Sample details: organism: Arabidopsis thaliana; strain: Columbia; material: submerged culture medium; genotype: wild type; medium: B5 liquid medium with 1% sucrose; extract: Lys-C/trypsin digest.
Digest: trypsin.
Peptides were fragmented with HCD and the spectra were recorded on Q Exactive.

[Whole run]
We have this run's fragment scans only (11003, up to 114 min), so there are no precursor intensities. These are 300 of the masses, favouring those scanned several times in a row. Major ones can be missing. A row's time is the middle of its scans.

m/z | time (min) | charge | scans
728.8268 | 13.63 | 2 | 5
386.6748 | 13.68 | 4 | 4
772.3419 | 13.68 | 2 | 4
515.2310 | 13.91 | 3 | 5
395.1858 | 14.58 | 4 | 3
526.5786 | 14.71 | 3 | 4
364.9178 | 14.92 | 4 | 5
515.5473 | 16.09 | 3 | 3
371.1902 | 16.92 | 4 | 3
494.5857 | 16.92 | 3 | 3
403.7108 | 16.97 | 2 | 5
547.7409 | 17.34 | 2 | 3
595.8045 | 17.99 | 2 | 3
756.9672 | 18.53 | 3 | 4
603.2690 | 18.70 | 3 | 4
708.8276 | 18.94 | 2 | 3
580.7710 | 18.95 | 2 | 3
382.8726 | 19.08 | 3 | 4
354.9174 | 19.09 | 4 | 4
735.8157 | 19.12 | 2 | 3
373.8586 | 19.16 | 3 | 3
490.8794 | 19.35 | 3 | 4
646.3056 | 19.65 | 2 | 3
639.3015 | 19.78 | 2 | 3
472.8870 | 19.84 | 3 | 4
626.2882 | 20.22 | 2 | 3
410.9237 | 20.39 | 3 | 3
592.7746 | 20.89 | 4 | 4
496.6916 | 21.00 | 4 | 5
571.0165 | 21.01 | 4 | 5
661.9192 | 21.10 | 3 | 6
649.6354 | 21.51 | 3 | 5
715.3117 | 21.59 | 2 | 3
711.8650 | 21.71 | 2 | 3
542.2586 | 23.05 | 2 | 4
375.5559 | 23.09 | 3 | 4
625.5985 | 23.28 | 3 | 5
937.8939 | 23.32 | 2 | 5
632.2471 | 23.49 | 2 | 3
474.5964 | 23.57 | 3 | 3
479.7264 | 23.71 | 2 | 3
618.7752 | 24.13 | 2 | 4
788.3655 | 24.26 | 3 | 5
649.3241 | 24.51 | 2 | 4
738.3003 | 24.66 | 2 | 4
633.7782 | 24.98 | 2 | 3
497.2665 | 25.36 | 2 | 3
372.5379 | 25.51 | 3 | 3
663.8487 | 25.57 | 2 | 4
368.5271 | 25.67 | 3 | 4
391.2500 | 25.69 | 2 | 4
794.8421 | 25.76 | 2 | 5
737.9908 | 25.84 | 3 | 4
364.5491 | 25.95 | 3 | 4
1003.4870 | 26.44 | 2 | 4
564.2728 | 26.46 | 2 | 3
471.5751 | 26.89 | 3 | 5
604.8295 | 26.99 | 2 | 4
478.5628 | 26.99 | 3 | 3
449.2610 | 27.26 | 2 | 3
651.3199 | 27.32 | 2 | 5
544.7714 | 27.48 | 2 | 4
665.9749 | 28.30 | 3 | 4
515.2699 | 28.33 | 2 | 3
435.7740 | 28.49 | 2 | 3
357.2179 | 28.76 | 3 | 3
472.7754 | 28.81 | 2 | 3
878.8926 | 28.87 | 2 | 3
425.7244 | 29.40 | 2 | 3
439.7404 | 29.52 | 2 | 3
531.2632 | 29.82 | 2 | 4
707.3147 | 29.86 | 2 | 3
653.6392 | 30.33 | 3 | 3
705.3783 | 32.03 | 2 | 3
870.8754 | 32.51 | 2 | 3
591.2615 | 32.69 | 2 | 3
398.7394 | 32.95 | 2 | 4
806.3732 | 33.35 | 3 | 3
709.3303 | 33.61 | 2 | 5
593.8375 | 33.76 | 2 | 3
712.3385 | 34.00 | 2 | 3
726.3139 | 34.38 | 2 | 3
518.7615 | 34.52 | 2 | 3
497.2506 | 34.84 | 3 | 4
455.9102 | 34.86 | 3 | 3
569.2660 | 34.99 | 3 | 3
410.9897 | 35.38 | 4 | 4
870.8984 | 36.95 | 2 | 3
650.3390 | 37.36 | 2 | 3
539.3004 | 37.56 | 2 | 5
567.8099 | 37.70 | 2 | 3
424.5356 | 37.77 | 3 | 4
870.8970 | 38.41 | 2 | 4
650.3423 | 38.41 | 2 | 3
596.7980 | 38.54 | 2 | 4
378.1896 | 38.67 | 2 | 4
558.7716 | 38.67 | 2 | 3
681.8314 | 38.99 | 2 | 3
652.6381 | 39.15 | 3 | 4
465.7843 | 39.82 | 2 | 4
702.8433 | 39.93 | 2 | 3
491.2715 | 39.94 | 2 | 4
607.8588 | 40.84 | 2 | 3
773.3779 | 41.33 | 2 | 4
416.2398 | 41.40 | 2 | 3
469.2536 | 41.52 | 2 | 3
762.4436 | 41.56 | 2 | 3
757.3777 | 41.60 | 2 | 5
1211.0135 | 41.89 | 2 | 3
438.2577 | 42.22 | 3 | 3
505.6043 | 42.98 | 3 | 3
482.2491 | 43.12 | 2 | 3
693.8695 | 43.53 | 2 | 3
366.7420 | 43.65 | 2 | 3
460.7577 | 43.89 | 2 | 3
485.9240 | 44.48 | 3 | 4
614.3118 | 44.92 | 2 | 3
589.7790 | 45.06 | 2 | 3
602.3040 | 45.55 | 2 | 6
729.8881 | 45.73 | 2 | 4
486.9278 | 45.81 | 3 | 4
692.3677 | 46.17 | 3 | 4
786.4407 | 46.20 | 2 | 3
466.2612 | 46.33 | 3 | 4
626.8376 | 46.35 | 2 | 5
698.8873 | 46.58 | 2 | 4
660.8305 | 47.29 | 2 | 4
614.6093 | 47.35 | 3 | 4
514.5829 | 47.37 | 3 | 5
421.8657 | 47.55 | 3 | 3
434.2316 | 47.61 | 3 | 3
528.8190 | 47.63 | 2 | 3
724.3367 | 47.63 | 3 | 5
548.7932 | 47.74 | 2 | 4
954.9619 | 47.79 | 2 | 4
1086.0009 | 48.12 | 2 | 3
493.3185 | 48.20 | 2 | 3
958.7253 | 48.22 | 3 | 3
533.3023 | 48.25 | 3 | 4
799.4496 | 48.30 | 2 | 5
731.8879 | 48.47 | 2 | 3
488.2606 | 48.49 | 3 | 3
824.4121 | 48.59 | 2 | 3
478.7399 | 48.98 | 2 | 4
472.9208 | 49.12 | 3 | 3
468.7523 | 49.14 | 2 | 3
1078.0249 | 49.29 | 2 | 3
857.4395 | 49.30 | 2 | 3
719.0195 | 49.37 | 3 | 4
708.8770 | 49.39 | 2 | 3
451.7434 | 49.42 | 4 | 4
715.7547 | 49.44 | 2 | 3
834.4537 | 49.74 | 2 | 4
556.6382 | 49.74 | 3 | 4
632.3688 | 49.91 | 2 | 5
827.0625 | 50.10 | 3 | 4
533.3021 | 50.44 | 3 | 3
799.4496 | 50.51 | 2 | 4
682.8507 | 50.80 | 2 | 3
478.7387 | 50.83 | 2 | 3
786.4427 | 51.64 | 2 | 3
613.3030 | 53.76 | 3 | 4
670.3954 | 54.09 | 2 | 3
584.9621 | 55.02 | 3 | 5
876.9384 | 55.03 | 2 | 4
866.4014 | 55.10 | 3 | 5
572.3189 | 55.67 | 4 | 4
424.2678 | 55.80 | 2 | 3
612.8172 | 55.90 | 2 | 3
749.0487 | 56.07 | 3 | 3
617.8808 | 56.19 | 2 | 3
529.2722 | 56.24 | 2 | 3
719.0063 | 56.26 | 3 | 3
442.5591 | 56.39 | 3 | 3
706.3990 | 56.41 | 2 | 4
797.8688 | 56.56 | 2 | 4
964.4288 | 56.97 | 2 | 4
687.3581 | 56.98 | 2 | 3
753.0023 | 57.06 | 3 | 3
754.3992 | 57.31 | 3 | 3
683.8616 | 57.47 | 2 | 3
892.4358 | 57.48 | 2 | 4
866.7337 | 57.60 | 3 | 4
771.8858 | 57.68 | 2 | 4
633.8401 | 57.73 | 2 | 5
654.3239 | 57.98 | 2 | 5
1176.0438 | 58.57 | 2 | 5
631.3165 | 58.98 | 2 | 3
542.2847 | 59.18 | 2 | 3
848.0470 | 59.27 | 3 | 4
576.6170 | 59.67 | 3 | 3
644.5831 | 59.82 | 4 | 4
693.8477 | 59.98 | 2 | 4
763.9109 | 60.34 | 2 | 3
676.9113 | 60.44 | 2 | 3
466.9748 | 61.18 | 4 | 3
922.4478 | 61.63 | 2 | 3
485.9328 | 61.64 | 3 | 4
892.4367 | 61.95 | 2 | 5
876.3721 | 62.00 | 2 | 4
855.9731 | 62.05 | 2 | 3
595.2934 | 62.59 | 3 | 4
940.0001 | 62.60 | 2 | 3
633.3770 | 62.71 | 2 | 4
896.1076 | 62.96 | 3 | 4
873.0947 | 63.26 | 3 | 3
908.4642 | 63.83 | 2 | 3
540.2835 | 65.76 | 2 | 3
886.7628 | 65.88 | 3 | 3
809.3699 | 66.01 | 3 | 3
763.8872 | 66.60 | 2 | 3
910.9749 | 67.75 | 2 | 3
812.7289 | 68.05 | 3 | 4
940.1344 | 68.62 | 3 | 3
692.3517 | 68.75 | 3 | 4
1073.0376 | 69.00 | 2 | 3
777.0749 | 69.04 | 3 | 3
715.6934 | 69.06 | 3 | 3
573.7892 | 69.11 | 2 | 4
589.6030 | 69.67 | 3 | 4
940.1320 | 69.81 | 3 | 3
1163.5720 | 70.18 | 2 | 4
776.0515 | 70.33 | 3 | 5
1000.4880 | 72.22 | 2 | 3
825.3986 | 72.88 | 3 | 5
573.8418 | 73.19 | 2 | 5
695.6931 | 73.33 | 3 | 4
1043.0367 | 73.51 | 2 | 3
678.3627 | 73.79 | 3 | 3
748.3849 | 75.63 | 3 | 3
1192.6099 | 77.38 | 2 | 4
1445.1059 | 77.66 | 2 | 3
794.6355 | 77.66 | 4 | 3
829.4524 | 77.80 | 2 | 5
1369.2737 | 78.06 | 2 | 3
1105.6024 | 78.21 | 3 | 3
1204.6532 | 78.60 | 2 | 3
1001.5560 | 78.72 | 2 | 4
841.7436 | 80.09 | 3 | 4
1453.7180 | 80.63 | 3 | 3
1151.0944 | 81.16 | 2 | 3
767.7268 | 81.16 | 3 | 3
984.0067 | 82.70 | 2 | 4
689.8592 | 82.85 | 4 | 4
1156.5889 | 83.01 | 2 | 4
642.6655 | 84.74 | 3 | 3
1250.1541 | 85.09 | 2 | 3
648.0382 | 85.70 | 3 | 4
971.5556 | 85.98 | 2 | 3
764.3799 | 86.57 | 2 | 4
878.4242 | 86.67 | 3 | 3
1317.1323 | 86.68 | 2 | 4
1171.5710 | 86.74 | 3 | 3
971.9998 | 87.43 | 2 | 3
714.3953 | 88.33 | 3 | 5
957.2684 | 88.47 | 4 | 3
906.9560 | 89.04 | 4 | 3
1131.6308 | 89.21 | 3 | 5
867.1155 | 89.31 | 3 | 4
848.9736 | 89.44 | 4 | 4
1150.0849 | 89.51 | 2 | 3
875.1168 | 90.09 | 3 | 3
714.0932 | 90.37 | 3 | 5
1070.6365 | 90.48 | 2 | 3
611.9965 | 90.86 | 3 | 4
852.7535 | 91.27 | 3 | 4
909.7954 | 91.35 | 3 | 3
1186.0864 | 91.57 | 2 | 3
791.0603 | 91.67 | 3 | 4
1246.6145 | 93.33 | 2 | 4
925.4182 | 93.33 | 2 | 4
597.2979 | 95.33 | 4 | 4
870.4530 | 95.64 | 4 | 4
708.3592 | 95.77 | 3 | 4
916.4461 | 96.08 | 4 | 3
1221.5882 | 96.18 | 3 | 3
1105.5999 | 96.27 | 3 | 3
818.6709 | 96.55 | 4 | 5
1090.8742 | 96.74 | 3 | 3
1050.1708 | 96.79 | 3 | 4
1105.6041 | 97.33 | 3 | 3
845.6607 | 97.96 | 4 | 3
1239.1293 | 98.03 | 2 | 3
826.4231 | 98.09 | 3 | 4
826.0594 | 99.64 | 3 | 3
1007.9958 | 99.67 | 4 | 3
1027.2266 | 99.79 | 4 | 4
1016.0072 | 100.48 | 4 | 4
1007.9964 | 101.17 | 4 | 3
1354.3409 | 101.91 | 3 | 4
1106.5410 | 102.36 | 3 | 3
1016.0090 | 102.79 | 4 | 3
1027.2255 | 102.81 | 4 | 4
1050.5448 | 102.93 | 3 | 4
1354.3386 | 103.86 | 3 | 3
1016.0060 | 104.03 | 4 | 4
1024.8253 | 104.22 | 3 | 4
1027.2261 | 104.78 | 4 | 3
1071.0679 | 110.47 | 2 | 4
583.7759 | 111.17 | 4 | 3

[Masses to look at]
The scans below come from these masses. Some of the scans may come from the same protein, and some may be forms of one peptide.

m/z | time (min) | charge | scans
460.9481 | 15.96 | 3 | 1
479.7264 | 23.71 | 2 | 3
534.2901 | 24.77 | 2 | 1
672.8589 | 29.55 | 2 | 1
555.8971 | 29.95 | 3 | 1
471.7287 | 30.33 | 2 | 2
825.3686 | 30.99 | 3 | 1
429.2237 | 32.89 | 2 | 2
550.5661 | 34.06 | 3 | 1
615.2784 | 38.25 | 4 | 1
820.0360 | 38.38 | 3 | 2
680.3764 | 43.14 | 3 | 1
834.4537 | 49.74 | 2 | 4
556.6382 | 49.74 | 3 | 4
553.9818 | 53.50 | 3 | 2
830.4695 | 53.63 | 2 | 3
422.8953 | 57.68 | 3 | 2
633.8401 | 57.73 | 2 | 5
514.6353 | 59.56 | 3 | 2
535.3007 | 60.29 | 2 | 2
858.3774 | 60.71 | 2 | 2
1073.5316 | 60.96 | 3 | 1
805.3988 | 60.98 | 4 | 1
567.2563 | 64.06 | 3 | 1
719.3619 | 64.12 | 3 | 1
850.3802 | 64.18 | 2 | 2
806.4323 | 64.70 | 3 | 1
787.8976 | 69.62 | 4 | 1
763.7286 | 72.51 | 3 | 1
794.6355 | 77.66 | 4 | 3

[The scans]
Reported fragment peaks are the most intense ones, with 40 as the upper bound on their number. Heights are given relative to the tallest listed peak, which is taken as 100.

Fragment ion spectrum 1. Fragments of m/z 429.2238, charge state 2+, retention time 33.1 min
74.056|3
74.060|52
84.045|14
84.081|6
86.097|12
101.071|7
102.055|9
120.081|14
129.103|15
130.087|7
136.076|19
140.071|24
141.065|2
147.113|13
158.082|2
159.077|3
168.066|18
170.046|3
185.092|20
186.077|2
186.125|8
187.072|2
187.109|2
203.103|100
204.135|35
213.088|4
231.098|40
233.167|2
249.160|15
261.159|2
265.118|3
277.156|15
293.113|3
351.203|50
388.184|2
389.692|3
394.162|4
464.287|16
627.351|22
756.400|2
Annotated peaks: a1 at 74.060; imm(E-H2O) at 84.045; imm(K-NH3) at 84.081; imm(L/I) at 86.097; imm(E) at 102.055; imm(F) at 120.081; y1-H2O at 129.103; y1-NH3 at 130.087; imm(Y) at 136.076; y1 at 147.113; y2-H2O at 186.125; y2-NH3 at 187.109; a2 at 203.103; y2 at 204.135; b2-H2O at 213.088; b2 at 231.098; internal-LF-CO at 233.167; internal-YL-CO at 249.160; internal-LF at 261.159; internal-EY-CO at 265.118; internal-YL at 277.156; internal-EY at 293.113; y3 at 351.203; b3 at 394.162; y4 at 464.287; y5 at 627.351; y6 at 756.400
Possible peptides:
* TEYLFGK (confidence 0.99)
Source protein: Xyloglucan endotransglucosylase/hydrolase protein 24 (XTH24, P24806, Arabidopsis thaliana)

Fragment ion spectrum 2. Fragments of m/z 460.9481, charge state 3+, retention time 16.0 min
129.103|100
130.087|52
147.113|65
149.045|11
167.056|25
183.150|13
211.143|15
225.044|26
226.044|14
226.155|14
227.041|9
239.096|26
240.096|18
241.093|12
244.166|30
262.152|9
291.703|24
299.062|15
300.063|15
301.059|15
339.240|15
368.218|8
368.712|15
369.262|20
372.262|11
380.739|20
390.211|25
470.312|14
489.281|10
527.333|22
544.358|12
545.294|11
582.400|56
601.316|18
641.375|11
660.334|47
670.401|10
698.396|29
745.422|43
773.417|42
Annotated peaks: y1-H2O at 129.103; y1-NH3 at 130.087; y1 at 147.113; y2-H2O at 226.155; y2 at 244.166; y5++ at 291.703; internal-PLK at 339.240; b3 at 369.262; y3 at 372.262; b4 at 470.312; b5 at 527.333; y5 at 582.400; b6 at 641.375; a7 at 670.401; b7 at 698.396
Possible peptides:
* RVLTGNGTPLKPK (confidence 0.99)
Source protein: glucan endo-1,3-beta-D-glucosidase (Q9FLP4, Arabidopsis thaliana)

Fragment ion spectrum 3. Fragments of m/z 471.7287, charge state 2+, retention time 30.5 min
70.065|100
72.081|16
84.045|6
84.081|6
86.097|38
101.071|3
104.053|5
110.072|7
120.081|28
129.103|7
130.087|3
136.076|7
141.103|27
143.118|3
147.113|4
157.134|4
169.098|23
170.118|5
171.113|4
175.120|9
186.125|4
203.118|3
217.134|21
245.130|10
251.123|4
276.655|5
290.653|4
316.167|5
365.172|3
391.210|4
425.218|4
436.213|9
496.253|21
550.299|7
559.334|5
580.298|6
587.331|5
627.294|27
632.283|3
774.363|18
Annotated peaks: imm(P) at 70.065; imm(M) at 104.053; imm(F) at 120.081; imm(Y) at 136.076; a2 at 141.103; b2 at 169.098; y1 at 175.120; internal-PF-CO at 217.134; internal-PF at 245.130; b3 at 316.167; y3 at 425.218; y7++ at 436.213; y4 at 496.253; y5 at 627.294; y6 at 774.363
Possible peptides:
* APFMASYR (confidence 0.99)
Source protein: Xyloglucan endotransglucosylase/hydrolase protein 24 (XTH24, P24806, Arabidopsis thaliana)

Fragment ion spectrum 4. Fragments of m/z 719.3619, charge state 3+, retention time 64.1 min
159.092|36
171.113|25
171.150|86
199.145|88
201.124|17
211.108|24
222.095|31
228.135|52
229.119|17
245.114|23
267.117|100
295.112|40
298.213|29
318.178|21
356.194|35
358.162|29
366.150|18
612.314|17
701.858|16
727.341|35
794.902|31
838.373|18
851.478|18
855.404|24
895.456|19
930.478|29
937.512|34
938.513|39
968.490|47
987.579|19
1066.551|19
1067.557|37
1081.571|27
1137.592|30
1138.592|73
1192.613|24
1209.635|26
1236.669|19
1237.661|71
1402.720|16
Annotated peaks: imm(W) at 159.092; internal-GGL at 228.135; a2 at 267.117; b2 at 295.112; b3 at 366.150; y13++ at 701.858; y14++ at 794.902; y17++ at 930.478; y9 at 987.579; y13 at 1402.720
Possible peptides:
* MYASLWNADDWATRGGLVK as its M+2 isotope (confidence 0.75)
Source protein: Xyloglucan endotransglucosylase/hydrolase protein 24 (XTH24, P24806, Arabidopsis thaliana), if the peptide is right

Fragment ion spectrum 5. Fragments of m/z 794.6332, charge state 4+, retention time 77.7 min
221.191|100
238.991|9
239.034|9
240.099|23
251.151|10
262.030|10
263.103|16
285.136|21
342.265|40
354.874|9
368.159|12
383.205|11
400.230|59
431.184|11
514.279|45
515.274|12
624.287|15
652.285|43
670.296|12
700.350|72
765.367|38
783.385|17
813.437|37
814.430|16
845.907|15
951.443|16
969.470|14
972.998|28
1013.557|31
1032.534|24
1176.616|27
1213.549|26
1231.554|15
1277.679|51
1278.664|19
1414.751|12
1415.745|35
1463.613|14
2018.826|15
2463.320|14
Annotated peaks: b2-H2O at 240.099; internal-HL at 251.151; internal-FD at 263.103; internal-FH at 285.136; b3-H2O at 368.159; y3-NH3 at 383.205; y3 at 400.230; y4 at 514.279; b5-H2O at 652.285; b5 at 670.296; y5 at 700.350; b6-H2O at 765.367; b6 at 783.385; y6 at 813.437; b7-H2O at 951.443; b7 at 969.470; y16++ at 972.998; y8 at 1013.557; y9 at 1176.616; b9-H2O at 1213.549; b9 at 1231.554; y10 at 1277.679; y11 at 1414.751
Possible peptides:
* EQQFHLWFDPTANFHTYSILWNPQR (confidence 0.99)
Source protein: Xyloglucan endotransglucosylase/hydrolase protein 24 (XTH24, P24806, Arabidopsis thaliana)

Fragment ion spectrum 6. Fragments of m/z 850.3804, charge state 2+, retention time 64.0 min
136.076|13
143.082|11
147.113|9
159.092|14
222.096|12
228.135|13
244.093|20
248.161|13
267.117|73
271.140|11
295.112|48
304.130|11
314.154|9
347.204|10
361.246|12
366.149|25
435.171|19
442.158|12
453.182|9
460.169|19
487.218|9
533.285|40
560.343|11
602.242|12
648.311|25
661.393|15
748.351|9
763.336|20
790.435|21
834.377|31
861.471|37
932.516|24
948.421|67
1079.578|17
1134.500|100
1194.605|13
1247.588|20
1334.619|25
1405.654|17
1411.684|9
Annotated peaks: imm(Y) at 136.076; imm(W) at 159.092; a2 at 267.117; b2 at 295.112; y3 at 347.204; b3 at 366.149; b4-H2O at 435.171; b4 at 453.182; y4 at 533.285; y5 at 648.311; y6 at 763.336; y7 at 834.377; y8 at 948.421; y9 at 1134.500; y10 at 1247.588; y11 at 1334.619; y12 at 1405.654
Possible peptides:
* MYASLWNADDWATR (confidence 0.99)
Source protein: Xyloglucan endotransglucosylase/hydrolase protein 24 (XTH24, P24806, Arabidopsis thaliana)

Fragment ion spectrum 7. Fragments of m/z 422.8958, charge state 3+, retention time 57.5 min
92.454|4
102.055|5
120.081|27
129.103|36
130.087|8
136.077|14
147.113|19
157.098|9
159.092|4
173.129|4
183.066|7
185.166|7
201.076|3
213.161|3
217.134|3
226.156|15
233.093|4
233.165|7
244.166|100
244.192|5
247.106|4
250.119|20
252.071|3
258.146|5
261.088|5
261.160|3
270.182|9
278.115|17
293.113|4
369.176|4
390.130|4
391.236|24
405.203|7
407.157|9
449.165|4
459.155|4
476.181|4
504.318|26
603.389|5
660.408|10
Annotated peaks: imm(E) at 102.055; imm(F) at 120.081; y1-H2O at 129.103; y1-NH3 at 130.087; imm(Y) at 136.077; y1 at 147.113; internal-GV at 157.098; internal-VL-CO at 185.166; internal-VL at 213.161; y2-H2O at 226.156; internal-LF-CO at 233.165; y2 at 244.166; a2 at 250.119; internal-SLG at 258.146; b2-NH3 at 261.088; internal-LF at 261.160; internal-LGV at 270.182; b2 at 278.115; internal-YE at 293.113; b3-NH3 at 390.130; y3 at 391.236; b3 at 407.157; b4-H2O at 476.181; y4 at 504.318; y5 at 603.389; y6 at 660.408
Possible peptides:
* NYESLGVLFPK (confidence 0.99)
Source protein: Xyloglucan endotransglucosylase/hydrolase protein 24 (XTH24, P24806, Arabidopsis thaliana)

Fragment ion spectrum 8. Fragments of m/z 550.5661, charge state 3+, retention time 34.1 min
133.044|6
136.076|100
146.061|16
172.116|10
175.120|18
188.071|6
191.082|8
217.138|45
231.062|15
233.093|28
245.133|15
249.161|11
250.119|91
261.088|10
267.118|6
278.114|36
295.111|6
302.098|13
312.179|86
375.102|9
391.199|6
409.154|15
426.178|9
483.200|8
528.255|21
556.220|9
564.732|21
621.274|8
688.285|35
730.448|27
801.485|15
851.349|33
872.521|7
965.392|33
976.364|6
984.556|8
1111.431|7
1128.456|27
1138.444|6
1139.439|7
Annotated peaks: imm(C(cam)) at 133.044; imm(Y) at 136.076; y1 at 175.120; internal-MI-CO at 217.138; internal-MI at 245.133; a2 at 250.119; b2-NH3 at 261.088; internal-YM-CO at 267.118; b2 at 278.114; internal-YM at 295.111; y2 at 312.179; internal-IYN at 391.199; b3 at 409.154; y6++ at 426.178; y7++ at 483.200; y4 at 528.255; y8-NH3++ at 556.220; y8++ at 564.732; y9++ at 621.274; y5 at 688.285; y6 at 851.349; y7 at 965.392; y8-NH3 at 1111.431; y8 at 1128.456
Possible peptides:
* NYMIYNYC(+57.02)TDHR (confidence 0.99)
Source protein: Xyloglucan endotransglucosylase/hydrolase protein 24 (XTH24, P24806, Arabidopsis thaliana)

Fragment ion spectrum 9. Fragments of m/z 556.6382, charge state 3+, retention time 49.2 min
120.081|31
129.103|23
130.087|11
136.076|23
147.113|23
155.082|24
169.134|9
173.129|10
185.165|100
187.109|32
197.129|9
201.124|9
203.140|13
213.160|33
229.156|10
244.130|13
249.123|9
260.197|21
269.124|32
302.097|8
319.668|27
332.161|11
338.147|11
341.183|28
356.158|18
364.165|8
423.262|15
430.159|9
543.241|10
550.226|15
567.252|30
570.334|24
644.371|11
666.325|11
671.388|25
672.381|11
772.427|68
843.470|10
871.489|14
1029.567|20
Annotated peaks: imm(F) at 120.081; y1-H2O at 129.103; y1-NH3 at 130.087; imm(Y) at 136.076; y1 at 147.113; internal-PG at 155.082; internal-VP-CO at 169.134; internal-TV-CO at 173.129; a2 at 185.165; internal-VP at 197.129; internal-TV at 201.124; b2 at 213.160; internal-TF at 249.123; y2 at 260.197; internal-PGN at 269.124; internal-PGNS at 356.158; y3 at 423.262; y4 at 570.334; y6 at 772.427; y7 at 871.489; y9 at 1029.567
Possible peptides:
* LVPGNSAGTVTTFYLK (confidence 0.99)
Source protein: Xyloglucan endotransglucosylase/hydrolase protein 24 (XTH24, P24806, Arabidopsis thaliana) (or a close relative)

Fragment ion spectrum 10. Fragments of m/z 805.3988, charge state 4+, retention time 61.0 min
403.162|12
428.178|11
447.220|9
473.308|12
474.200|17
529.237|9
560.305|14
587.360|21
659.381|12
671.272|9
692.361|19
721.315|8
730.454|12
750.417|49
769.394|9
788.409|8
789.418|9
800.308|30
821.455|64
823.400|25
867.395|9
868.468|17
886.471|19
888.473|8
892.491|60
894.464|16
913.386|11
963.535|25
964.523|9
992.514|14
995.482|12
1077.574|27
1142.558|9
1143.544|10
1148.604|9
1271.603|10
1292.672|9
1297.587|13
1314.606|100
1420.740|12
Annotated peaks: internal-PSAGD at 428.178; y5 at 473.308; internal-ETGW at 474.200; y6 at 587.360; y7 at 750.417; y8 at 821.455; y18-NH3++ at 823.400; b8-H2O at 868.468; b8 at 886.471; y9 at 892.491; y10 at 963.535; y11 at 1077.574; y12 at 1148.604; y14 at 1292.672; y16 at 1420.740
Possible peptides:
* LVVTETGWPSAGDENEIGAGSANAAAYNGGLVK (confidence 0.90)
Source protein: glucan endo-1,3-beta-D-glucosidase (Q9FLP4, Arabidopsis thaliana)

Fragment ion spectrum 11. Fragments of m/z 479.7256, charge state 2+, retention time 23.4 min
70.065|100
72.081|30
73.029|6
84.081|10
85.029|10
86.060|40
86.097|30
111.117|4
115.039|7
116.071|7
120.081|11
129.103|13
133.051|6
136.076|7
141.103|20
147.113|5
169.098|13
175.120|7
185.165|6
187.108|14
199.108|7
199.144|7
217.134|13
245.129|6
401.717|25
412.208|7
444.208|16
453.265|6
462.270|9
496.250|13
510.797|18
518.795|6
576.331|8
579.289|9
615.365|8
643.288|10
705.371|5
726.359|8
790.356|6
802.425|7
Relative to scan 3, this peptide measures about 15.99 Da heavier. Shared peaks include that scan's b2, y1 and y4. Moved by the same mass, divided by the ion's charge: scan 3's y5 to 643.288, y6 to 790.356, y7++ to 444.208.
Annotated peaks: imm(P) at 70.065; imm(F) at 120.081; imm(Y) at 136.076; a2 at 141.103; b2 at 169.098; y1 at 175.120; y7-CH4SO++ at 412.208; y7++ at 444.208; y4 at 496.250; y5-CH4SO at 579.289; y5 at 643.288; y6-CH4SO at 726.359; y6 at 790.356
Possible peptides:
* APFM(+15.99)ASYR (confidence 0.99)
Source protein: Xyloglucan endotransglucosylase/hydrolase protein 24 (XTH24, P24806, Arabidopsis thaliana)

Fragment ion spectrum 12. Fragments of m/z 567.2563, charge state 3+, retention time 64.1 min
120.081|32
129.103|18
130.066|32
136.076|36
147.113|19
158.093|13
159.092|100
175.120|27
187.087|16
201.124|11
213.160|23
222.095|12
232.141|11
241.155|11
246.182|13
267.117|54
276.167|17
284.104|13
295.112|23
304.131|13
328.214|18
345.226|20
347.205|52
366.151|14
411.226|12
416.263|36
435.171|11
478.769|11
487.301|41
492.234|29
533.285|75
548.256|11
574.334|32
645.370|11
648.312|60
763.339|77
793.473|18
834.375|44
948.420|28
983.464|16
Same neutral mass as scan 6, in a different charge state and at about the same time. Shared peaks include that scan's b2, b3, y3, y4, y5, y6, y7 and y8.
Annotated peaks: imm(Y) at 136.076; y1-NH3 at 158.093; imm(W) at 159.092; y1 at 175.120; internal-SL at 201.124; a2 at 267.117; y2 at 276.167; b2 at 295.112; y3 at 347.205; b3 at 366.151; b4-H2O at 435.171; y4 at 533.285; b5-H2O at 548.256; y5 at 648.312; y6 at 763.339; y7 at 834.375; y8 at 948.420
Possible peptides:
* MYASLWNADDWATR (confidence 0.99)
Source protein: Xyloglucan endotransglucosylase/hydrolase protein 24 (XTH24, P24806, Arabidopsis thaliana)

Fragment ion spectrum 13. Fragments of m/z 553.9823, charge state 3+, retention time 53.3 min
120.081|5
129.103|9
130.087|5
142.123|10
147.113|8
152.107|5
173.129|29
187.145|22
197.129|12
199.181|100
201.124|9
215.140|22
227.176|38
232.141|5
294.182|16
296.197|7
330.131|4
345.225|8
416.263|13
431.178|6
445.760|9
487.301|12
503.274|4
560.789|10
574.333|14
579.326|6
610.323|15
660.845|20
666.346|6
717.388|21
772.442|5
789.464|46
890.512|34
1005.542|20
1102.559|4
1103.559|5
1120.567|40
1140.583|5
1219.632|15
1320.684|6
Annotated peaks: imm(F) at 120.081; y1-H2O at 129.103; y1-NH3 at 130.087; y1 at 147.113; internal-TV-CO at 173.129; internal-LT-CO at 187.145; internal-LT-H2O at 197.129; a2 at 199.181; internal-TV at 201.124; internal-LT at 215.140; b2 at 227.176; y2 at 294.182; internal-VDD at 330.131; internal-TVDD at 431.178; y7++ at 445.760; y8++ at 503.274; y9++ at 560.789; y4 at 579.326; y10++ at 610.323; y11++ at 660.845; y12++ at 717.388; y6-NH3 at 772.442; y6 at 789.464; y7 at 890.512; y8 at 1005.542; y9-H2O at 1102.559; y9-H2O iso1 at 1103.559; y9 at 1120.567; y10 at 1219.632; y11 at 1320.684
Possible peptides:
* IILTVDDTPIREFK (confidence 0.99)
Source protein: Xyloglucan endotransglucosylase/hydrolase protein 24 (XTH24, P24806, Arabidopsis thaliana)

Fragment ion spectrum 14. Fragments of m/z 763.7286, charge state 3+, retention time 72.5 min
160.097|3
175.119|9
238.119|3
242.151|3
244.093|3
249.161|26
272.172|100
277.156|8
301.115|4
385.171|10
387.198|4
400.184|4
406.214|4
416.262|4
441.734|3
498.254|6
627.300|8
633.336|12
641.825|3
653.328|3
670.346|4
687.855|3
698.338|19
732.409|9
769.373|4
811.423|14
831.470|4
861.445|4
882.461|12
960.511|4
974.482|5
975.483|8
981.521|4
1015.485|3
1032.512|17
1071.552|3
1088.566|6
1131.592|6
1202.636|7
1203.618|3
Annotated peaks: y1 at 175.119; internal-NE at 244.093; a2 at 249.161; y2 at 272.172; b2 at 277.156; internal-GNE at 301.115; internal-PATD at 385.171; y3 at 387.198; internal-VGNE at 400.184; internal-PATDI at 498.254; internal-PATDIE at 627.300; y5 at 633.336; y6 at 732.409; y7 at 861.445; b9 at 974.482; y8 at 975.483; y9-NH3 at 1015.485; y9 at 1032.512; y10 at 1131.592; y11 at 1202.636
Possible peptides:
* YIPATDIEAIAVGNEVFVDPR (confidence 0.99)
Source protein: glucan endo-1,3-beta-D-glucosidase (Q9FLP4, Arabidopsis thaliana)

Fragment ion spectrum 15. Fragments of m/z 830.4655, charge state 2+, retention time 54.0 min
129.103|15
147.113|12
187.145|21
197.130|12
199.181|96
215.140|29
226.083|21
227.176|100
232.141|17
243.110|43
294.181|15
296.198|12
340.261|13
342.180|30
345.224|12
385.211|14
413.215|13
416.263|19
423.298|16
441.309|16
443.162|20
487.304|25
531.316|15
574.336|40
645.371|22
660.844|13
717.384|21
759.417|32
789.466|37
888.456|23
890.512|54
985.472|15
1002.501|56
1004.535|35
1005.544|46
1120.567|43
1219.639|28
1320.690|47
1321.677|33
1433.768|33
The same neutral mass as scan 13, in a different charge state. Shared peaks include scan 13's y6, y7, y8, y9, y10, y11, y11++ and y12++.
Annotated peaks: y1-H2O at 129.103; y1 at 147.113; internal-LT-CO at 187.145; internal-LT-H2O at 197.130; a2 at 199.181; internal-LT at 215.140; b2 at 227.176; y2 at 294.181; b3 at 340.261; b4-H2O at 423.298; b4 at 441.309; y11++ at 660.844; y12++ at 717.384; y6 at 789.466; y7 at 890.512; y8 at 1005.544; y9 at 1120.567; y10 at 1219.639; y11 at 1320.690; y12 at 1433.768
Possible peptides:
* IILTVDDTPIREFK (confidence 0.99)
Source protein: Xyloglucan endotransglucosylase/hydrolase protein 24 (XTH24, P24806, Arabidopsis thaliana)

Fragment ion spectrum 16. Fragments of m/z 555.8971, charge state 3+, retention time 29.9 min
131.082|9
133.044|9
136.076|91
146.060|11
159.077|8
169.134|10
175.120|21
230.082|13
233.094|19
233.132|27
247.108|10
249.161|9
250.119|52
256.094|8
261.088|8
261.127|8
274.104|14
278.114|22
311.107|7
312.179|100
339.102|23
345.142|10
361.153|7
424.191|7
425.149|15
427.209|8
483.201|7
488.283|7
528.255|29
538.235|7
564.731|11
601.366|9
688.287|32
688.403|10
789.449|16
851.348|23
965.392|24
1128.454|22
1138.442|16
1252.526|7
Compared with scan 8, the neutral mass is about 15.99 Da heavier. Recurring here: scan 8's y2, y4, y5, y6, y7, y7++, y8 and y8++. Moved by the same mass: scan 8's b3 to 425.149.
Annotated peaks: imm(C(cam)) at 133.044; imm(Y) at 136.076; y1 at 175.120; internal-M(+15.99)I-CO at 233.132; a2 at 250.119; b2-NH3 at 261.088; internal-M(+15.99)I at 261.127; b2 at 278.114; internal-YM(+15.99) at 311.107; y2 at 312.179; b3-CH4SO at 361.153; internal-YM(+15.99)I at 424.191; b3 at 425.149; y3 at 427.209; y7++ at 483.201; y4 at 528.255; b4 at 538.235; y8++ at 564.731; y5 at 688.287; y6 at 851.348; y7 at 965.392; y8 at 1128.454; b8 at 1138.442
Possible peptides:
* NYM(+15.99)IYNYC(+57.02)TDHR (confidence 0.99)
Source protein: Xyloglucan endotransglucosylase/hydrolase protein 24 (XTH24, P24806, Arabidopsis thaliana)

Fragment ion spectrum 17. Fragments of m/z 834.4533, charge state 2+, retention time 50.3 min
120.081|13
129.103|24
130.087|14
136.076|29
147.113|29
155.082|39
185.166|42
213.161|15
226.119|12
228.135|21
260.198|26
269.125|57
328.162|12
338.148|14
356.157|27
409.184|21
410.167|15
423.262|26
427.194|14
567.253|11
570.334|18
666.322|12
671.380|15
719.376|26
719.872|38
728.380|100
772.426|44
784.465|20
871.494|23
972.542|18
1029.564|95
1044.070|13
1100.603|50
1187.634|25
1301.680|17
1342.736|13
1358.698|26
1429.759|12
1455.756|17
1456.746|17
Same neutral mass as scan 9, at another charge. Recurring here: scan 9's b2, y1, y2, y3, y4, y6, y7 and y9.
Annotated peaks: imm(F) at 120.081; y1-H2O at 129.103; y1-NH3 at 130.087; imm(Y) at 136.076; y1 at 147.113; internal-PG at 155.082; a2 at 185.166; b2 at 213.161; y2 at 260.198; internal-PGN at 269.125; internal-PGNS at 356.157; y3 at 423.262; internal-PGNSA at 427.194; y4 at 570.334; y5 at 671.380; y14-H2O++ at 719.376; y14-NH3++ at 719.872; y14++ at 728.380; y6 at 772.426; y7 at 871.494; y8 at 972.542; y9 at 1029.564; y10 at 1100.603; y11 at 1187.634; y12 at 1301.680; y13 at 1358.698; y14 at 1455.756; y14 iso1 at 1456.746
Possible peptides:
* LVPGNSAGTVTTFYLK (confidence 0.99)
Source protein: Xyloglucan endotransglucosylase/hydrolase protein 24 (XTH24, P24806, Arabidopsis thaliana) (or a close relative)

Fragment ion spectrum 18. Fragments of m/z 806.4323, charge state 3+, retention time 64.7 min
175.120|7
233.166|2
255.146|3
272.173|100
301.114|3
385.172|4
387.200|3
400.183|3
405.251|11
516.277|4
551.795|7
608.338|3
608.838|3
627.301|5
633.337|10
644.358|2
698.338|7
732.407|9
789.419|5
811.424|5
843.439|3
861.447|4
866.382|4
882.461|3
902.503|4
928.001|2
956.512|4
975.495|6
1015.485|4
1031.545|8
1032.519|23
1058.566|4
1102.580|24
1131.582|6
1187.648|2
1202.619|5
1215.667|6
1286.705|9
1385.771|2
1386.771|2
Against scan 14, this peptide measures about 128.11 Da heavier. The peaks in common include that scan's y3, y5, y6, y7, y8, y9, y10 and y11. Moved by the same mass: scan 14's b9 to 1102.580 (b10 here).
Annotated peaks: y1 at 175.120; y2-NH3 at 255.146; y2 at 272.173; internal-GNE at 301.114; internal-PATD at 385.172; y3 at 387.200; internal-VGNE at 400.183; b3 at 405.251; b9++ at 516.277; b10++ at 551.795; b11++ at 608.338; b11++ iso1 at 608.838; internal-PATDIE at 627.301; y5 at 633.337; y6 at 732.407; b7 at 789.419; b16++ at 843.439; y7 at 861.447; b8 at 902.503; y8 at 975.495; y9-NH3 at 1015.485; b9 at 1031.545; y9 at 1032.519; b10 at 1102.580; y10 at 1131.582; y11 at 1202.619; b11 at 1215.667; b12 at 1286.705; b13 at 1385.771; b13 iso1 at 1386.771
Possible peptides:
* KYIPATDIEAIAVGNEVFVDPR (confidence 0.99)
Source protein: glucan endo-1,3-beta-D-glucosidase (Q9FLP4, Arabidopsis thaliana)

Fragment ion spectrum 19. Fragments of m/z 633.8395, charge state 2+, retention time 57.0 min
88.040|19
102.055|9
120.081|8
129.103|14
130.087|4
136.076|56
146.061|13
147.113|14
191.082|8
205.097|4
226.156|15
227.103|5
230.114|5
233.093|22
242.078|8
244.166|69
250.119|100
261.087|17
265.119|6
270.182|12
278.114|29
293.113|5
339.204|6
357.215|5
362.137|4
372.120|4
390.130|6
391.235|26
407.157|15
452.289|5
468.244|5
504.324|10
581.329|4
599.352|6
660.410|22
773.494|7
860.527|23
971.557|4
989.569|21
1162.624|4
The same neutral mass as scan 7, in a different charge state and at about the same time. The peaks in common include scan 7's b2, b3, y1, y2, y3, y4 and y6.
Annotated peaks: imm(E) at 102.055; imm(F) at 120.081; y1-H2O at 129.103; y1-NH3 at 130.087; imm(Y) at 136.076; y1 at 147.113; y2-H2O at 226.156; y2 at 244.166; a2 at 250.119; b2-NH3 at 261.087; internal-YE-CO at 265.119; internal-LGV at 270.182; b2 at 278.114; internal-YE at 293.113; internal-SLGV at 357.215; b3-NH3 at 390.130; y3 at 391.235; b3 at 407.157; y4 at 504.324; y6 at 660.410; y7 at 773.494; y8 at 860.527; y9-H2O at 971.557; y9 at 989.569
Possible peptides:
* NYESLGVLFPK (confidence 0.99)
Source protein: Xyloglucan endotransglucosylase/hydrolase protein 24 (XTH24, P24806, Arabidopsis thaliana)

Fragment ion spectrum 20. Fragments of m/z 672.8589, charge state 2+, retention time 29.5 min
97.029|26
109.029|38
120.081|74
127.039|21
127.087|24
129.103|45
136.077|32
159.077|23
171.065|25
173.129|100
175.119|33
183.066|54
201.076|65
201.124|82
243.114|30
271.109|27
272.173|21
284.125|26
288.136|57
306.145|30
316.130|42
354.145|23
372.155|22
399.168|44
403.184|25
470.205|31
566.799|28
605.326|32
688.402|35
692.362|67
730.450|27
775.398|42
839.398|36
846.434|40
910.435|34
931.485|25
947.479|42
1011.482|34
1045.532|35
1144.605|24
Annotated peaks: a2 at 173.129; y1 at 175.119; b2 at 201.124; y6 at 688.402; y8 at 931.485; y9 at 1045.532; y10 at 1144.605
Possible peptides:
* TVVNNESAEIIR (confidence 0.90)
Source protein: hypothetical protein (AT9943_LOCUS16128, A0A7G2EZL9, Arabidopsis thaliana)

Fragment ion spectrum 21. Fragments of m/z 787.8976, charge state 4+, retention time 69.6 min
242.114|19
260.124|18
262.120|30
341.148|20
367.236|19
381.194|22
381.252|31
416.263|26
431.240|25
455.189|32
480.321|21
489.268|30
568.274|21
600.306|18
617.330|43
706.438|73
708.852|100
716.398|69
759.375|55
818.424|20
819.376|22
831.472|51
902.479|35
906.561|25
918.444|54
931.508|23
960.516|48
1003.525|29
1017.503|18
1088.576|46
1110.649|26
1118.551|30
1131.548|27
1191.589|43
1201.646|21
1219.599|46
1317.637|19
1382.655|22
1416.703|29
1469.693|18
Annotated peaks: internal-PNE at 341.148; b4-H2O at 367.236; internal-PNEN at 455.189; b5-H2O at 480.321; y4 at 489.268; internal-PNENL at 568.274; y5-NH3 at 600.306; y5 at 617.330; y6 at 716.398; y7 at 902.479; y8 at 1003.525; y9 at 1118.551; y10 at 1219.599; y11 at 1382.655; y12 at 1469.693
Possible peptides:
* VVVSLPNENLASAAADQSYTDTWVQDNIK (confidence 0.90)
Source protein: glucan endo-1,3-beta-D-glucosidase (Q9FLP4, Arabidopsis thaliana)

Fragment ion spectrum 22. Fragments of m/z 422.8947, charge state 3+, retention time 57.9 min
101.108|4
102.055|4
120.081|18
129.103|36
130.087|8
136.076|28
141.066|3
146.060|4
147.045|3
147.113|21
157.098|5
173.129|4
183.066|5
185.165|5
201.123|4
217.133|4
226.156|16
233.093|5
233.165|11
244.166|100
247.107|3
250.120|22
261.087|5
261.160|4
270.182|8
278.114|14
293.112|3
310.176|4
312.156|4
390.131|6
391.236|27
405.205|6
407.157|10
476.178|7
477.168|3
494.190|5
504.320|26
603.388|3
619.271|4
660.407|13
The same neutral mass as scan 19, at another charge. The peaks in common include scan 19's b2, b3, y1, y2, y3, y4 and y6.
Annotated peaks: imm(K) at 101.108; imm(E) at 102.055; imm(F) at 120.081; y1-H2O at 129.103; y1-NH3 at 130.087; imm(Y) at 136.076; y1 at 147.113; internal-GV at 157.098; internal-SL-CO at 173.129; internal-SL at 201.123; y2-H2O at 226.156; internal-LF-CO at 233.165; y2 at 244.166; a2 at 250.120; b2-NH3 at 261.087; internal-LF at 261.160; internal-LGV at 270.182; b2 at 278.114; internal-YE at 293.112; b3-NH3 at 390.131; y3 at 391.236; b3 at 407.157; b4-H2O at 476.178; b4-NH3 at 477.168; b4 at 494.190; y4 at 504.320; y5 at 603.388; y6 at 660.407
Possible peptides:
* NYESLGVLFPK (confidence 0.99)
Source protein: Xyloglucan endotransglucosylase/hydrolase protein 24 (XTH24, P24806, Arabidopsis thaliana)

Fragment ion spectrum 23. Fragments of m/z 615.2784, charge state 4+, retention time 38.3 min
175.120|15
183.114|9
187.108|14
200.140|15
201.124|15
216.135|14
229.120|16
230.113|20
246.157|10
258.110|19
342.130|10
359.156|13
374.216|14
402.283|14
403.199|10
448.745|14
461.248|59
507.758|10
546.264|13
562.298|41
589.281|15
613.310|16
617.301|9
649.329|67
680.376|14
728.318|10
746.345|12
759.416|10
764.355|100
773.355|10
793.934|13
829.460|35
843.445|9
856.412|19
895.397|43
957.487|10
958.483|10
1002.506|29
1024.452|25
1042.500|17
Annotated peaks: y1 at 175.120; a2 at 201.124; internal-SK at 216.135; b2 at 229.120; internal-TQ at 230.113; y2 at 246.157; internal-QE at 258.110; internal-TQE at 359.156; y3 at 374.216; y4 at 461.248; y5 at 562.298; y6 at 649.329; y7-H2O at 746.345; y7 at 764.355; b13-H2O++ at 773.355; b8 at 856.412; y8 at 895.397; b9 at 1042.500
Possible peptides:
* IDSKPNSNWYTQEMDSTSQAR (confidence 0.99)
Source protein: Xyloglucan endotransglucosylase/hydrolase protein 24 (XTH24, P24806, Arabidopsis thaliana)

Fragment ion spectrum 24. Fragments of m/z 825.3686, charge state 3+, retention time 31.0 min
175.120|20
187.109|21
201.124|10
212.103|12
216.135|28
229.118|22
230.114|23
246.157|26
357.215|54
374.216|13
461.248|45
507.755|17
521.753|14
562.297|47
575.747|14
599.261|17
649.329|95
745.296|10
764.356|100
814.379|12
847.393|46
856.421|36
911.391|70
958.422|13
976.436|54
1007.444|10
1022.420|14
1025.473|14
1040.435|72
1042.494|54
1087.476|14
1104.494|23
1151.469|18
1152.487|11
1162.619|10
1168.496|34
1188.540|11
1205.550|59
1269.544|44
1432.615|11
Compared with scan 23, this peptide measures about 16.00 Da heavier. Recurring here: scan 23's b9, y1, y2, y3, y4, y5, y6 and y7. Moved by the same mass: that scan's y8 to 911.391.
Annotated peaks: y1 at 175.120; a2 at 201.124; internal-PN at 212.103; internal-SK at 216.135; b2 at 229.118; internal-TQ at 230.114; y2 at 246.157; y3 at 374.216; y4 at 461.248; b9++ at 521.753; y5 at 562.297; y10-H2O++ at 575.747; internal-PNSNW at 599.261; y6 at 649.329; y7 at 764.356; y8-CH4SO at 847.393; b8 at 856.421; y8 at 911.391; y9-CH4SO at 976.436; y9-H2O at 1022.420; b9-NH3 at 1025.473; y9 at 1040.435; b9 at 1042.494; y10-CH4SO at 1104.494; y10-NH3 at 1151.469; y10 at 1168.496; b10-NH3 at 1188.540; y11-CH4SO at 1205.550; y11 at 1269.544; y12 at 1432.615
Possible peptides:
* IDSKPNSNWYTQEM(+15.99)DSTSQAR (confidence 0.99)
Source protein: Xyloglucan endotransglucosylase/hydrolase protein 24 (XTH24, P24806, Arabidopsis thaliana)

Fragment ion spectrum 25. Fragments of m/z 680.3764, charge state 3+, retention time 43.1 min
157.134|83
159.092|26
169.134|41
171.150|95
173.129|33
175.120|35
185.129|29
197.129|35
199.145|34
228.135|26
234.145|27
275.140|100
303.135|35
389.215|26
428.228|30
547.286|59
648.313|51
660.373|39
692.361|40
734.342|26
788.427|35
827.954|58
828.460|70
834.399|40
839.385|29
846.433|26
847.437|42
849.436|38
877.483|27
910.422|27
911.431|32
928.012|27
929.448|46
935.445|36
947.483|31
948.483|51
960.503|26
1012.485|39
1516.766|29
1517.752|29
Annotated peaks: imm(W) at 159.092; a2 at 171.150; b2 at 199.145; y4 at 389.215; y6 at 648.313; y7 at 834.399; y8 at 935.445; y14 at 1516.766
Possible peptides:
* VVPVKPSLVGQTWC(+57.02)VANGK (confidence 0.90)
Source protein: glucan endo-1,3-beta-D-glucosidase (Q9FLP4, Arabidopsis thaliana)

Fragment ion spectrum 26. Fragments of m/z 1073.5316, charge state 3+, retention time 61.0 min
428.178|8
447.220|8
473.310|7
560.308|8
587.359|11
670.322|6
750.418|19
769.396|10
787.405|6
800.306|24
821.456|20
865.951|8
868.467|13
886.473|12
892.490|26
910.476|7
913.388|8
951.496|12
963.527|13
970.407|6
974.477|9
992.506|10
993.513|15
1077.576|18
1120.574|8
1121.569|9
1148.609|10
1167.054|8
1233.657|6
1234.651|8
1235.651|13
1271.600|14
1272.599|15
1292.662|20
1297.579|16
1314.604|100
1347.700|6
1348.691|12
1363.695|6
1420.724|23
Same neutral mass as scan 10, in a different charge state and at about the same time. Recurring here: scan 10's y7, y8, y9, y10, y11, y12, y14 and y16.
Annotated peaks: internal-PSAGD at 428.178; y5 at 473.310; y6 at 587.359; y7 at 750.418; y8 at 821.456; b8-H2O at 868.467; b8 at 886.473; y9 at 892.490; y10 at 963.527; y11 at 1077.576; y12 at 1148.609; y25++ at 1167.054; y13 at 1235.651; y14 at 1292.662; y15 at 1363.695; y16 at 1420.724
Possible peptides:
* LVVTETGWPSAGDENEIGAGSANAAAYNGGLVK (confidence 0.90)
Source protein: glucan endo-1,3-beta-D-glucosidase (Q9FLP4, Arabidopsis thaliana)

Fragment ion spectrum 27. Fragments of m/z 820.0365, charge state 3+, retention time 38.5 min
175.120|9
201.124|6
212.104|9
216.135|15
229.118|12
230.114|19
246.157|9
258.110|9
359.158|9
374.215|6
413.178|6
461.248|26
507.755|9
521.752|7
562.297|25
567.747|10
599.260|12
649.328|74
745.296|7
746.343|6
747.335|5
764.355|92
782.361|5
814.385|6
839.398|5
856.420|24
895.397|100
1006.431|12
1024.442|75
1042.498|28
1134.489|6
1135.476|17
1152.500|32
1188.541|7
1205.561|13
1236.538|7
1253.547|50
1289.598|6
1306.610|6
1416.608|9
The same neutral mass as scan 23, in a different charge state and at about the same time. The peaks in common include scan 23's y1, y2, y3, y4, y5, y6, y7 and y8.
Annotated peaks: y1 at 175.120; a2 at 201.124; internal-PN at 212.104; internal-SK at 216.135; b2 at 229.118; internal-TQ at 230.114; y2 at 246.157; internal-QE at 258.110; internal-TQE at 359.158; y3 at 374.215; internal-PNSN at 413.178; y4 at 461.248; b9++ at 521.752; y5 at 562.297; y10-H2O++ at 567.747; internal-PNSNW at 599.260; y6 at 649.328; y7-H2O at 746.343; y7-NH3 at 747.335; y7 at 764.355; b13++ at 782.361; b8-NH3 at 839.398; b8 at 856.420; y8 at 895.397; y9-H2O at 1006.431; y9 at 1024.442; b9 at 1042.498; y10-H2O at 1134.489; y10-NH3 at 1135.476; y10 at 1152.500; b10-NH3 at 1188.541; b10 at 1205.561; y11 at 1253.547; b11 at 1306.610; y12 at 1416.608
Possible peptides:
* IDSKPNSNWYTQEMDSTSQAR (confidence 0.99)
Source protein: Xyloglucan endotransglucosylase/hydrolase protein 24 (XTH24, P24806, Arabidopsis thaliana)

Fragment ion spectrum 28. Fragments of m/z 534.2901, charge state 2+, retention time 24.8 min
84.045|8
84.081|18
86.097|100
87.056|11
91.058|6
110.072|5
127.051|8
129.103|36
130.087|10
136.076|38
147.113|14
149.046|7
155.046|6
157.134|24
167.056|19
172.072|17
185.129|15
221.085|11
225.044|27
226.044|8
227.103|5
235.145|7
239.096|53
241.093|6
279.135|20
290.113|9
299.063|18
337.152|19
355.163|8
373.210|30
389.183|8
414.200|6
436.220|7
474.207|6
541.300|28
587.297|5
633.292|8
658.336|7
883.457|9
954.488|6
Annotated peaks: imm(E-H2O) at 84.045; imm(K-NH3) at 84.081; imm(L/I) at 86.097; imm(N) at 87.056; y1-H2O at 129.103; y1-NH3 at 130.087; y1 at 147.113; a2 at 157.134; b2 at 185.129; y3 at 373.210; b4 at 414.200; y5 at 541.300; y8 at 883.457; y9 at 954.488
Possible peptides:
* IADNLPAPEK (confidence 0.99)
Source protein: glucan endo-1,3-beta-D-glucosidase (Q9FLP4, Arabidopsis thaliana)

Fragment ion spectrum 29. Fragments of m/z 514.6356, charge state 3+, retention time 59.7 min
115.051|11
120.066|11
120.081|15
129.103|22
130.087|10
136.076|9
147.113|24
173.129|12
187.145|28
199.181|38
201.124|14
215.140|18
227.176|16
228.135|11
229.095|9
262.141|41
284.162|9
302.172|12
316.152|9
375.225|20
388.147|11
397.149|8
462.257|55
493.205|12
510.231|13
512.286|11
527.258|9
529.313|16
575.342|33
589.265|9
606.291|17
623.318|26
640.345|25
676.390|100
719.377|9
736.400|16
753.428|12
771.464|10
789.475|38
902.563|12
Annotated peaks: y1-H2O at 129.103; y1-NH3 at 130.087; y1 at 147.113; internal-LS-CO at 173.129; internal-LT-CO at 187.145; a2 at 199.181; internal-LS at 201.124; internal-LT at 215.140; b2 at 227.176; internal-LN at 228.135; internal-NN at 229.095; y2 at 262.141; internal-TLS-H2O at 284.162; internal-TLS at 302.172; internal-SLD at 316.152; y3 at 375.225; y4 at 462.257; b5 at 512.286; y5 at 575.342; b6-NH3 at 623.318; b6 at 640.345; y6 at 676.390; b7-NH3 at 736.400; b7 at 753.428; y7-H2O at 771.464; y7 at 789.475; y8 at 902.563
Possible peptides:
* ILNNGQLLTLSLDK (confidence 0.99)
Source protein: Xyloglucan endotransglucosylase/hydrolase protein 24 (XTH24, P24806, Arabidopsis thaliana)

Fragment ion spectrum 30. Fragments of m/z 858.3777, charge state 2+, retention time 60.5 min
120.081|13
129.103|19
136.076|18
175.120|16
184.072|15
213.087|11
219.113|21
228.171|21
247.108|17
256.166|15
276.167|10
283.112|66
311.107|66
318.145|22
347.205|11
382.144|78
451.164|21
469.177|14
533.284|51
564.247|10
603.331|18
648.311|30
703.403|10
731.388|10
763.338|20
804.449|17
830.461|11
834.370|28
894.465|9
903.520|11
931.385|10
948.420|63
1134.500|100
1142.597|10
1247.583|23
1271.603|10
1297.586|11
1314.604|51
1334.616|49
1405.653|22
Relative to scan 12, this peptide measures about 15.99 Da heavier. The peaks in common include scan 12's y1, y2, y3, y4, y5, y6, y7 and y8. Shifted by that mass: that scan's b2 to 311.107, b3 to 382.144.
Annotated peaks: imm(Y) at 136.076; y1 at 175.120; b2-CH4SO at 247.108; y2 at 276.167; a2 at 283.112; b2 at 311.107; b3-CH4SO at 318.145; y3 at 347.205; b3 at 382.144; b4-H2O at 451.164; b4 at 469.177; y4 at 533.284; b5-H2O at 564.247; y5 at 648.311; y6 at 763.338; y7 at 834.370; y8-NH3 at 931.385; y8 at 948.420; y9 at 1134.500; y10 at 1247.583; y11 at 1334.616; y12 at 1405.653
Possible peptides:
* M(+15.99)YASLWNADDWATR (confidence 0.99)
Source protein: Xyloglucan endotransglucosylase/hydrolase protein 24 (XTH24, P24806, Arabidopsis thaliana)

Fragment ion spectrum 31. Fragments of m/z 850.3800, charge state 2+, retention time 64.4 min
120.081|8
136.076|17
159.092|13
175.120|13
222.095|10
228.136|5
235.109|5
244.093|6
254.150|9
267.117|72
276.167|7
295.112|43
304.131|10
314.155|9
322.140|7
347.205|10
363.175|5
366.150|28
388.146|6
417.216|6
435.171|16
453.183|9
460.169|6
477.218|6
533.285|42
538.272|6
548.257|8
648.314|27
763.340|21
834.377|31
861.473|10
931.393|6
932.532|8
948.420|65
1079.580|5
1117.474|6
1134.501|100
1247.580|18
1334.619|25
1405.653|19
Same precursor as scan 6 and at about the same time. Recurring here: that scan's y5, y6, y7, y8, y9, y10, y11 and y12.
Annotated peaks: imm(Y) at 136.076; imm(W) at 159.092; y1 at 175.120; internal-YA at 235.109; a2 at 267.117; y2 at 276.167; b2 at 295.112; internal-YAS-H2O at 304.131; internal-YAS at 322.140; y3 at 347.205; b3 at 366.150; b4-H2O at 435.171; b4 at 453.183; y4 at 533.285; b5-H2O at 548.257; y5 at 648.314; y6 at 763.340; y7 at 834.377; y8-NH3 at 931.393; y8 at 948.420; y9-NH3 at 1117.474; y9 at 1134.501; y10 at 1247.580; y11 at 1334.619; y12 at 1405.653
Possible peptides:
* MYASLWNADDWATR (confidence 0.99)
Source protein: Xyloglucan endotransglucosylase/hydrolase protein 24 (XTH24, P24806, Arabidopsis thaliana)

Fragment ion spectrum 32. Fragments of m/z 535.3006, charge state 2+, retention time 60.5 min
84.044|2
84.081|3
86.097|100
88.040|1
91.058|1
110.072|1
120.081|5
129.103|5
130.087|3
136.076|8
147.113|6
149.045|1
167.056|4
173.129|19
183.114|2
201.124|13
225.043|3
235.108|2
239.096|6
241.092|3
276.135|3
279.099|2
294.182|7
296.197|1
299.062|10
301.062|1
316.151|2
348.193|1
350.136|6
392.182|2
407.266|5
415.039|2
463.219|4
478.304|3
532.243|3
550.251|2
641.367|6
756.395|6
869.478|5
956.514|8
Annotated peaks: imm(K-NH3) at 84.081; imm(L/I) at 86.097; imm(D) at 88.040; imm(F) at 120.081; y1-H2O at 129.103; y1-NH3 at 130.087; imm(Y) at 136.076; y1 at 147.113; a2 at 173.129; b2-H2O at 183.114; b2 at 201.124; internal-YA at 235.108; internal-DY at 279.099; y2 at 294.182; b3-H2O at 296.197; internal-SLD at 316.151; internal-YAL at 348.193; internal-DYA at 350.136; internal-LDY at 392.182; y3 at 407.266; internal-LDYA at 463.219; y4 at 478.304; y5 at 641.367; y6 at 756.395; y7 at 869.478; y8 at 956.514
Possible peptides:
* ISLDYALFK (confidence 0.99)
Source protein: glucan endo-1,3-beta-D-glucosidase (Q9FLP4, Arabidopsis thaliana)

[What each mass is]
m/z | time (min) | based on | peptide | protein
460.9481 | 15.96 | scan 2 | RVLTGNGTPLKPK | glucan endo-1,3-beta-D-glucosidase (Q9FLP4)
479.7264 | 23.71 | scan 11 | APFM(+15.99)ASYR | XTH24
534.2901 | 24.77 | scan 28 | IADNLPAPEK | glucan endo-1,3-beta-D-glucosidase (Q9FLP4)
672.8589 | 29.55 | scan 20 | TVVNNESAEIIR | hypothetical protein (A0A7G2EZL9)
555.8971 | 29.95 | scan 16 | NYM(+15.99)IYNYC(+57.02)TDHR | XTH24
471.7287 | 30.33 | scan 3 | APFMASYR | XTH24
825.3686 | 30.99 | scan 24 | IDSKPNSNWYTQEM(+15.99)DSTSQAR | XTH24
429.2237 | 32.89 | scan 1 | TEYLFGK | XTH24
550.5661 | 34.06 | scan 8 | NYMIYNYC(+57.02)TDHR | XTH24
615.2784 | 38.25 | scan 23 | IDSKPNSNWYTQEMDSTSQAR | XTH24
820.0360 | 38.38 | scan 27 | IDSKPNSNWYTQEMDSTSQAR | XTH24
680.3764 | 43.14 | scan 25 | VVPVKPSLVGQTWC(+57.02)VANGK | glucan endo-1,3-beta-D-glucosidase (Q9FLP4)
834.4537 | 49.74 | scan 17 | LVPGNSAGTVTTFYLK | XTH24 (or a close relative)
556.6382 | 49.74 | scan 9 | LVPGNSAGTVTTFYLK | XTH24 (or a close relative)
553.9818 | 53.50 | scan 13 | IILTVDDTPIREFK | XTH24
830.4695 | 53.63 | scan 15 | IILTVDDTPIREFK | XTH24
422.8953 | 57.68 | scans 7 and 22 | NYESLGVLFPK | XTH24
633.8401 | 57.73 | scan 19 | NYESLGVLFPK | XTH24
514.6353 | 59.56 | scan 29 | ILNNGQLLTLSLDK | XTH24
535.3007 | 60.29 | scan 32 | ISLDYALFK | glucan endo-1,3-beta-D-glucosidase (Q9FLP4)
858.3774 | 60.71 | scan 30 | M(+15.99)YASLWNADDWATR | XTH24
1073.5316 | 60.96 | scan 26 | LVVTETGWPSAGDENEIGAGSANAAAYNGGLVK | glucan endo-1,3-beta-D-glucosidase (Q9FLP4)
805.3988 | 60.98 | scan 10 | LVVTETGWPSAGDENEIGAGSANAAAYNGGLVK | glucan endo-1,3-beta-D-glucosidase (Q9FLP4)
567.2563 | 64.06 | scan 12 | MYASLWNADDWATR | XTH24
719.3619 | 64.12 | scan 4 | MYASLWNADDWATRGGLVK as its M+2 isotope (uncertain) | XTH24, if the peptide is right
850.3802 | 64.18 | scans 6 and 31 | MYASLWNADDWATR | XTH24
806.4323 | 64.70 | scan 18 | KYIPATDIEAIAVGNEVFVDPR | glucan endo-1,3-beta-D-glucosidase (Q9FLP4)
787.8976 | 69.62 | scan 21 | VVVSLPNENLASAAADQSYTDTWVQDNIK | glucan endo-1,3-beta-D-glucosidase (Q9FLP4)
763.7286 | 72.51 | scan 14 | YIPATDIEAIAVGNEVFVDPR | glucan endo-1,3-beta-D-glucosidase (Q9FLP4)
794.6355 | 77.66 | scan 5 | EQQFHLWFDPTANFHTYSILWNPQR | XTH24

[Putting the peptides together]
- Scans 1, 3, 5, 6, 7, 8, 9, 11, 12, 13, 15, 16, 17, 19, 22, 23, 24, 27, 29, 30 and 31: 10 peptides of Xyloglucan endotransglucosylase/hydrolase protein 24 (XTH24, P24806, Arabidopsis thaliana). These scans cover residues 39-52, 62-68, 75-90, 127-176, 182-195, 206-213, 217-237 and 244-255 of its 269 residues. 1 of the peptides could also come from a close relative. Scan 4 may belong here too.
- Scans 2, 10, 14, 18, 21, 25, 26, 28 and 32: 8 peptides of glucan endo-1,3-beta-D-glucosidase (Q9FLP4, Arabidopsis thaliana). These scans cover residues 34-43, 76-126, 214-222, 261-306 and 360-378 of its 471 residues.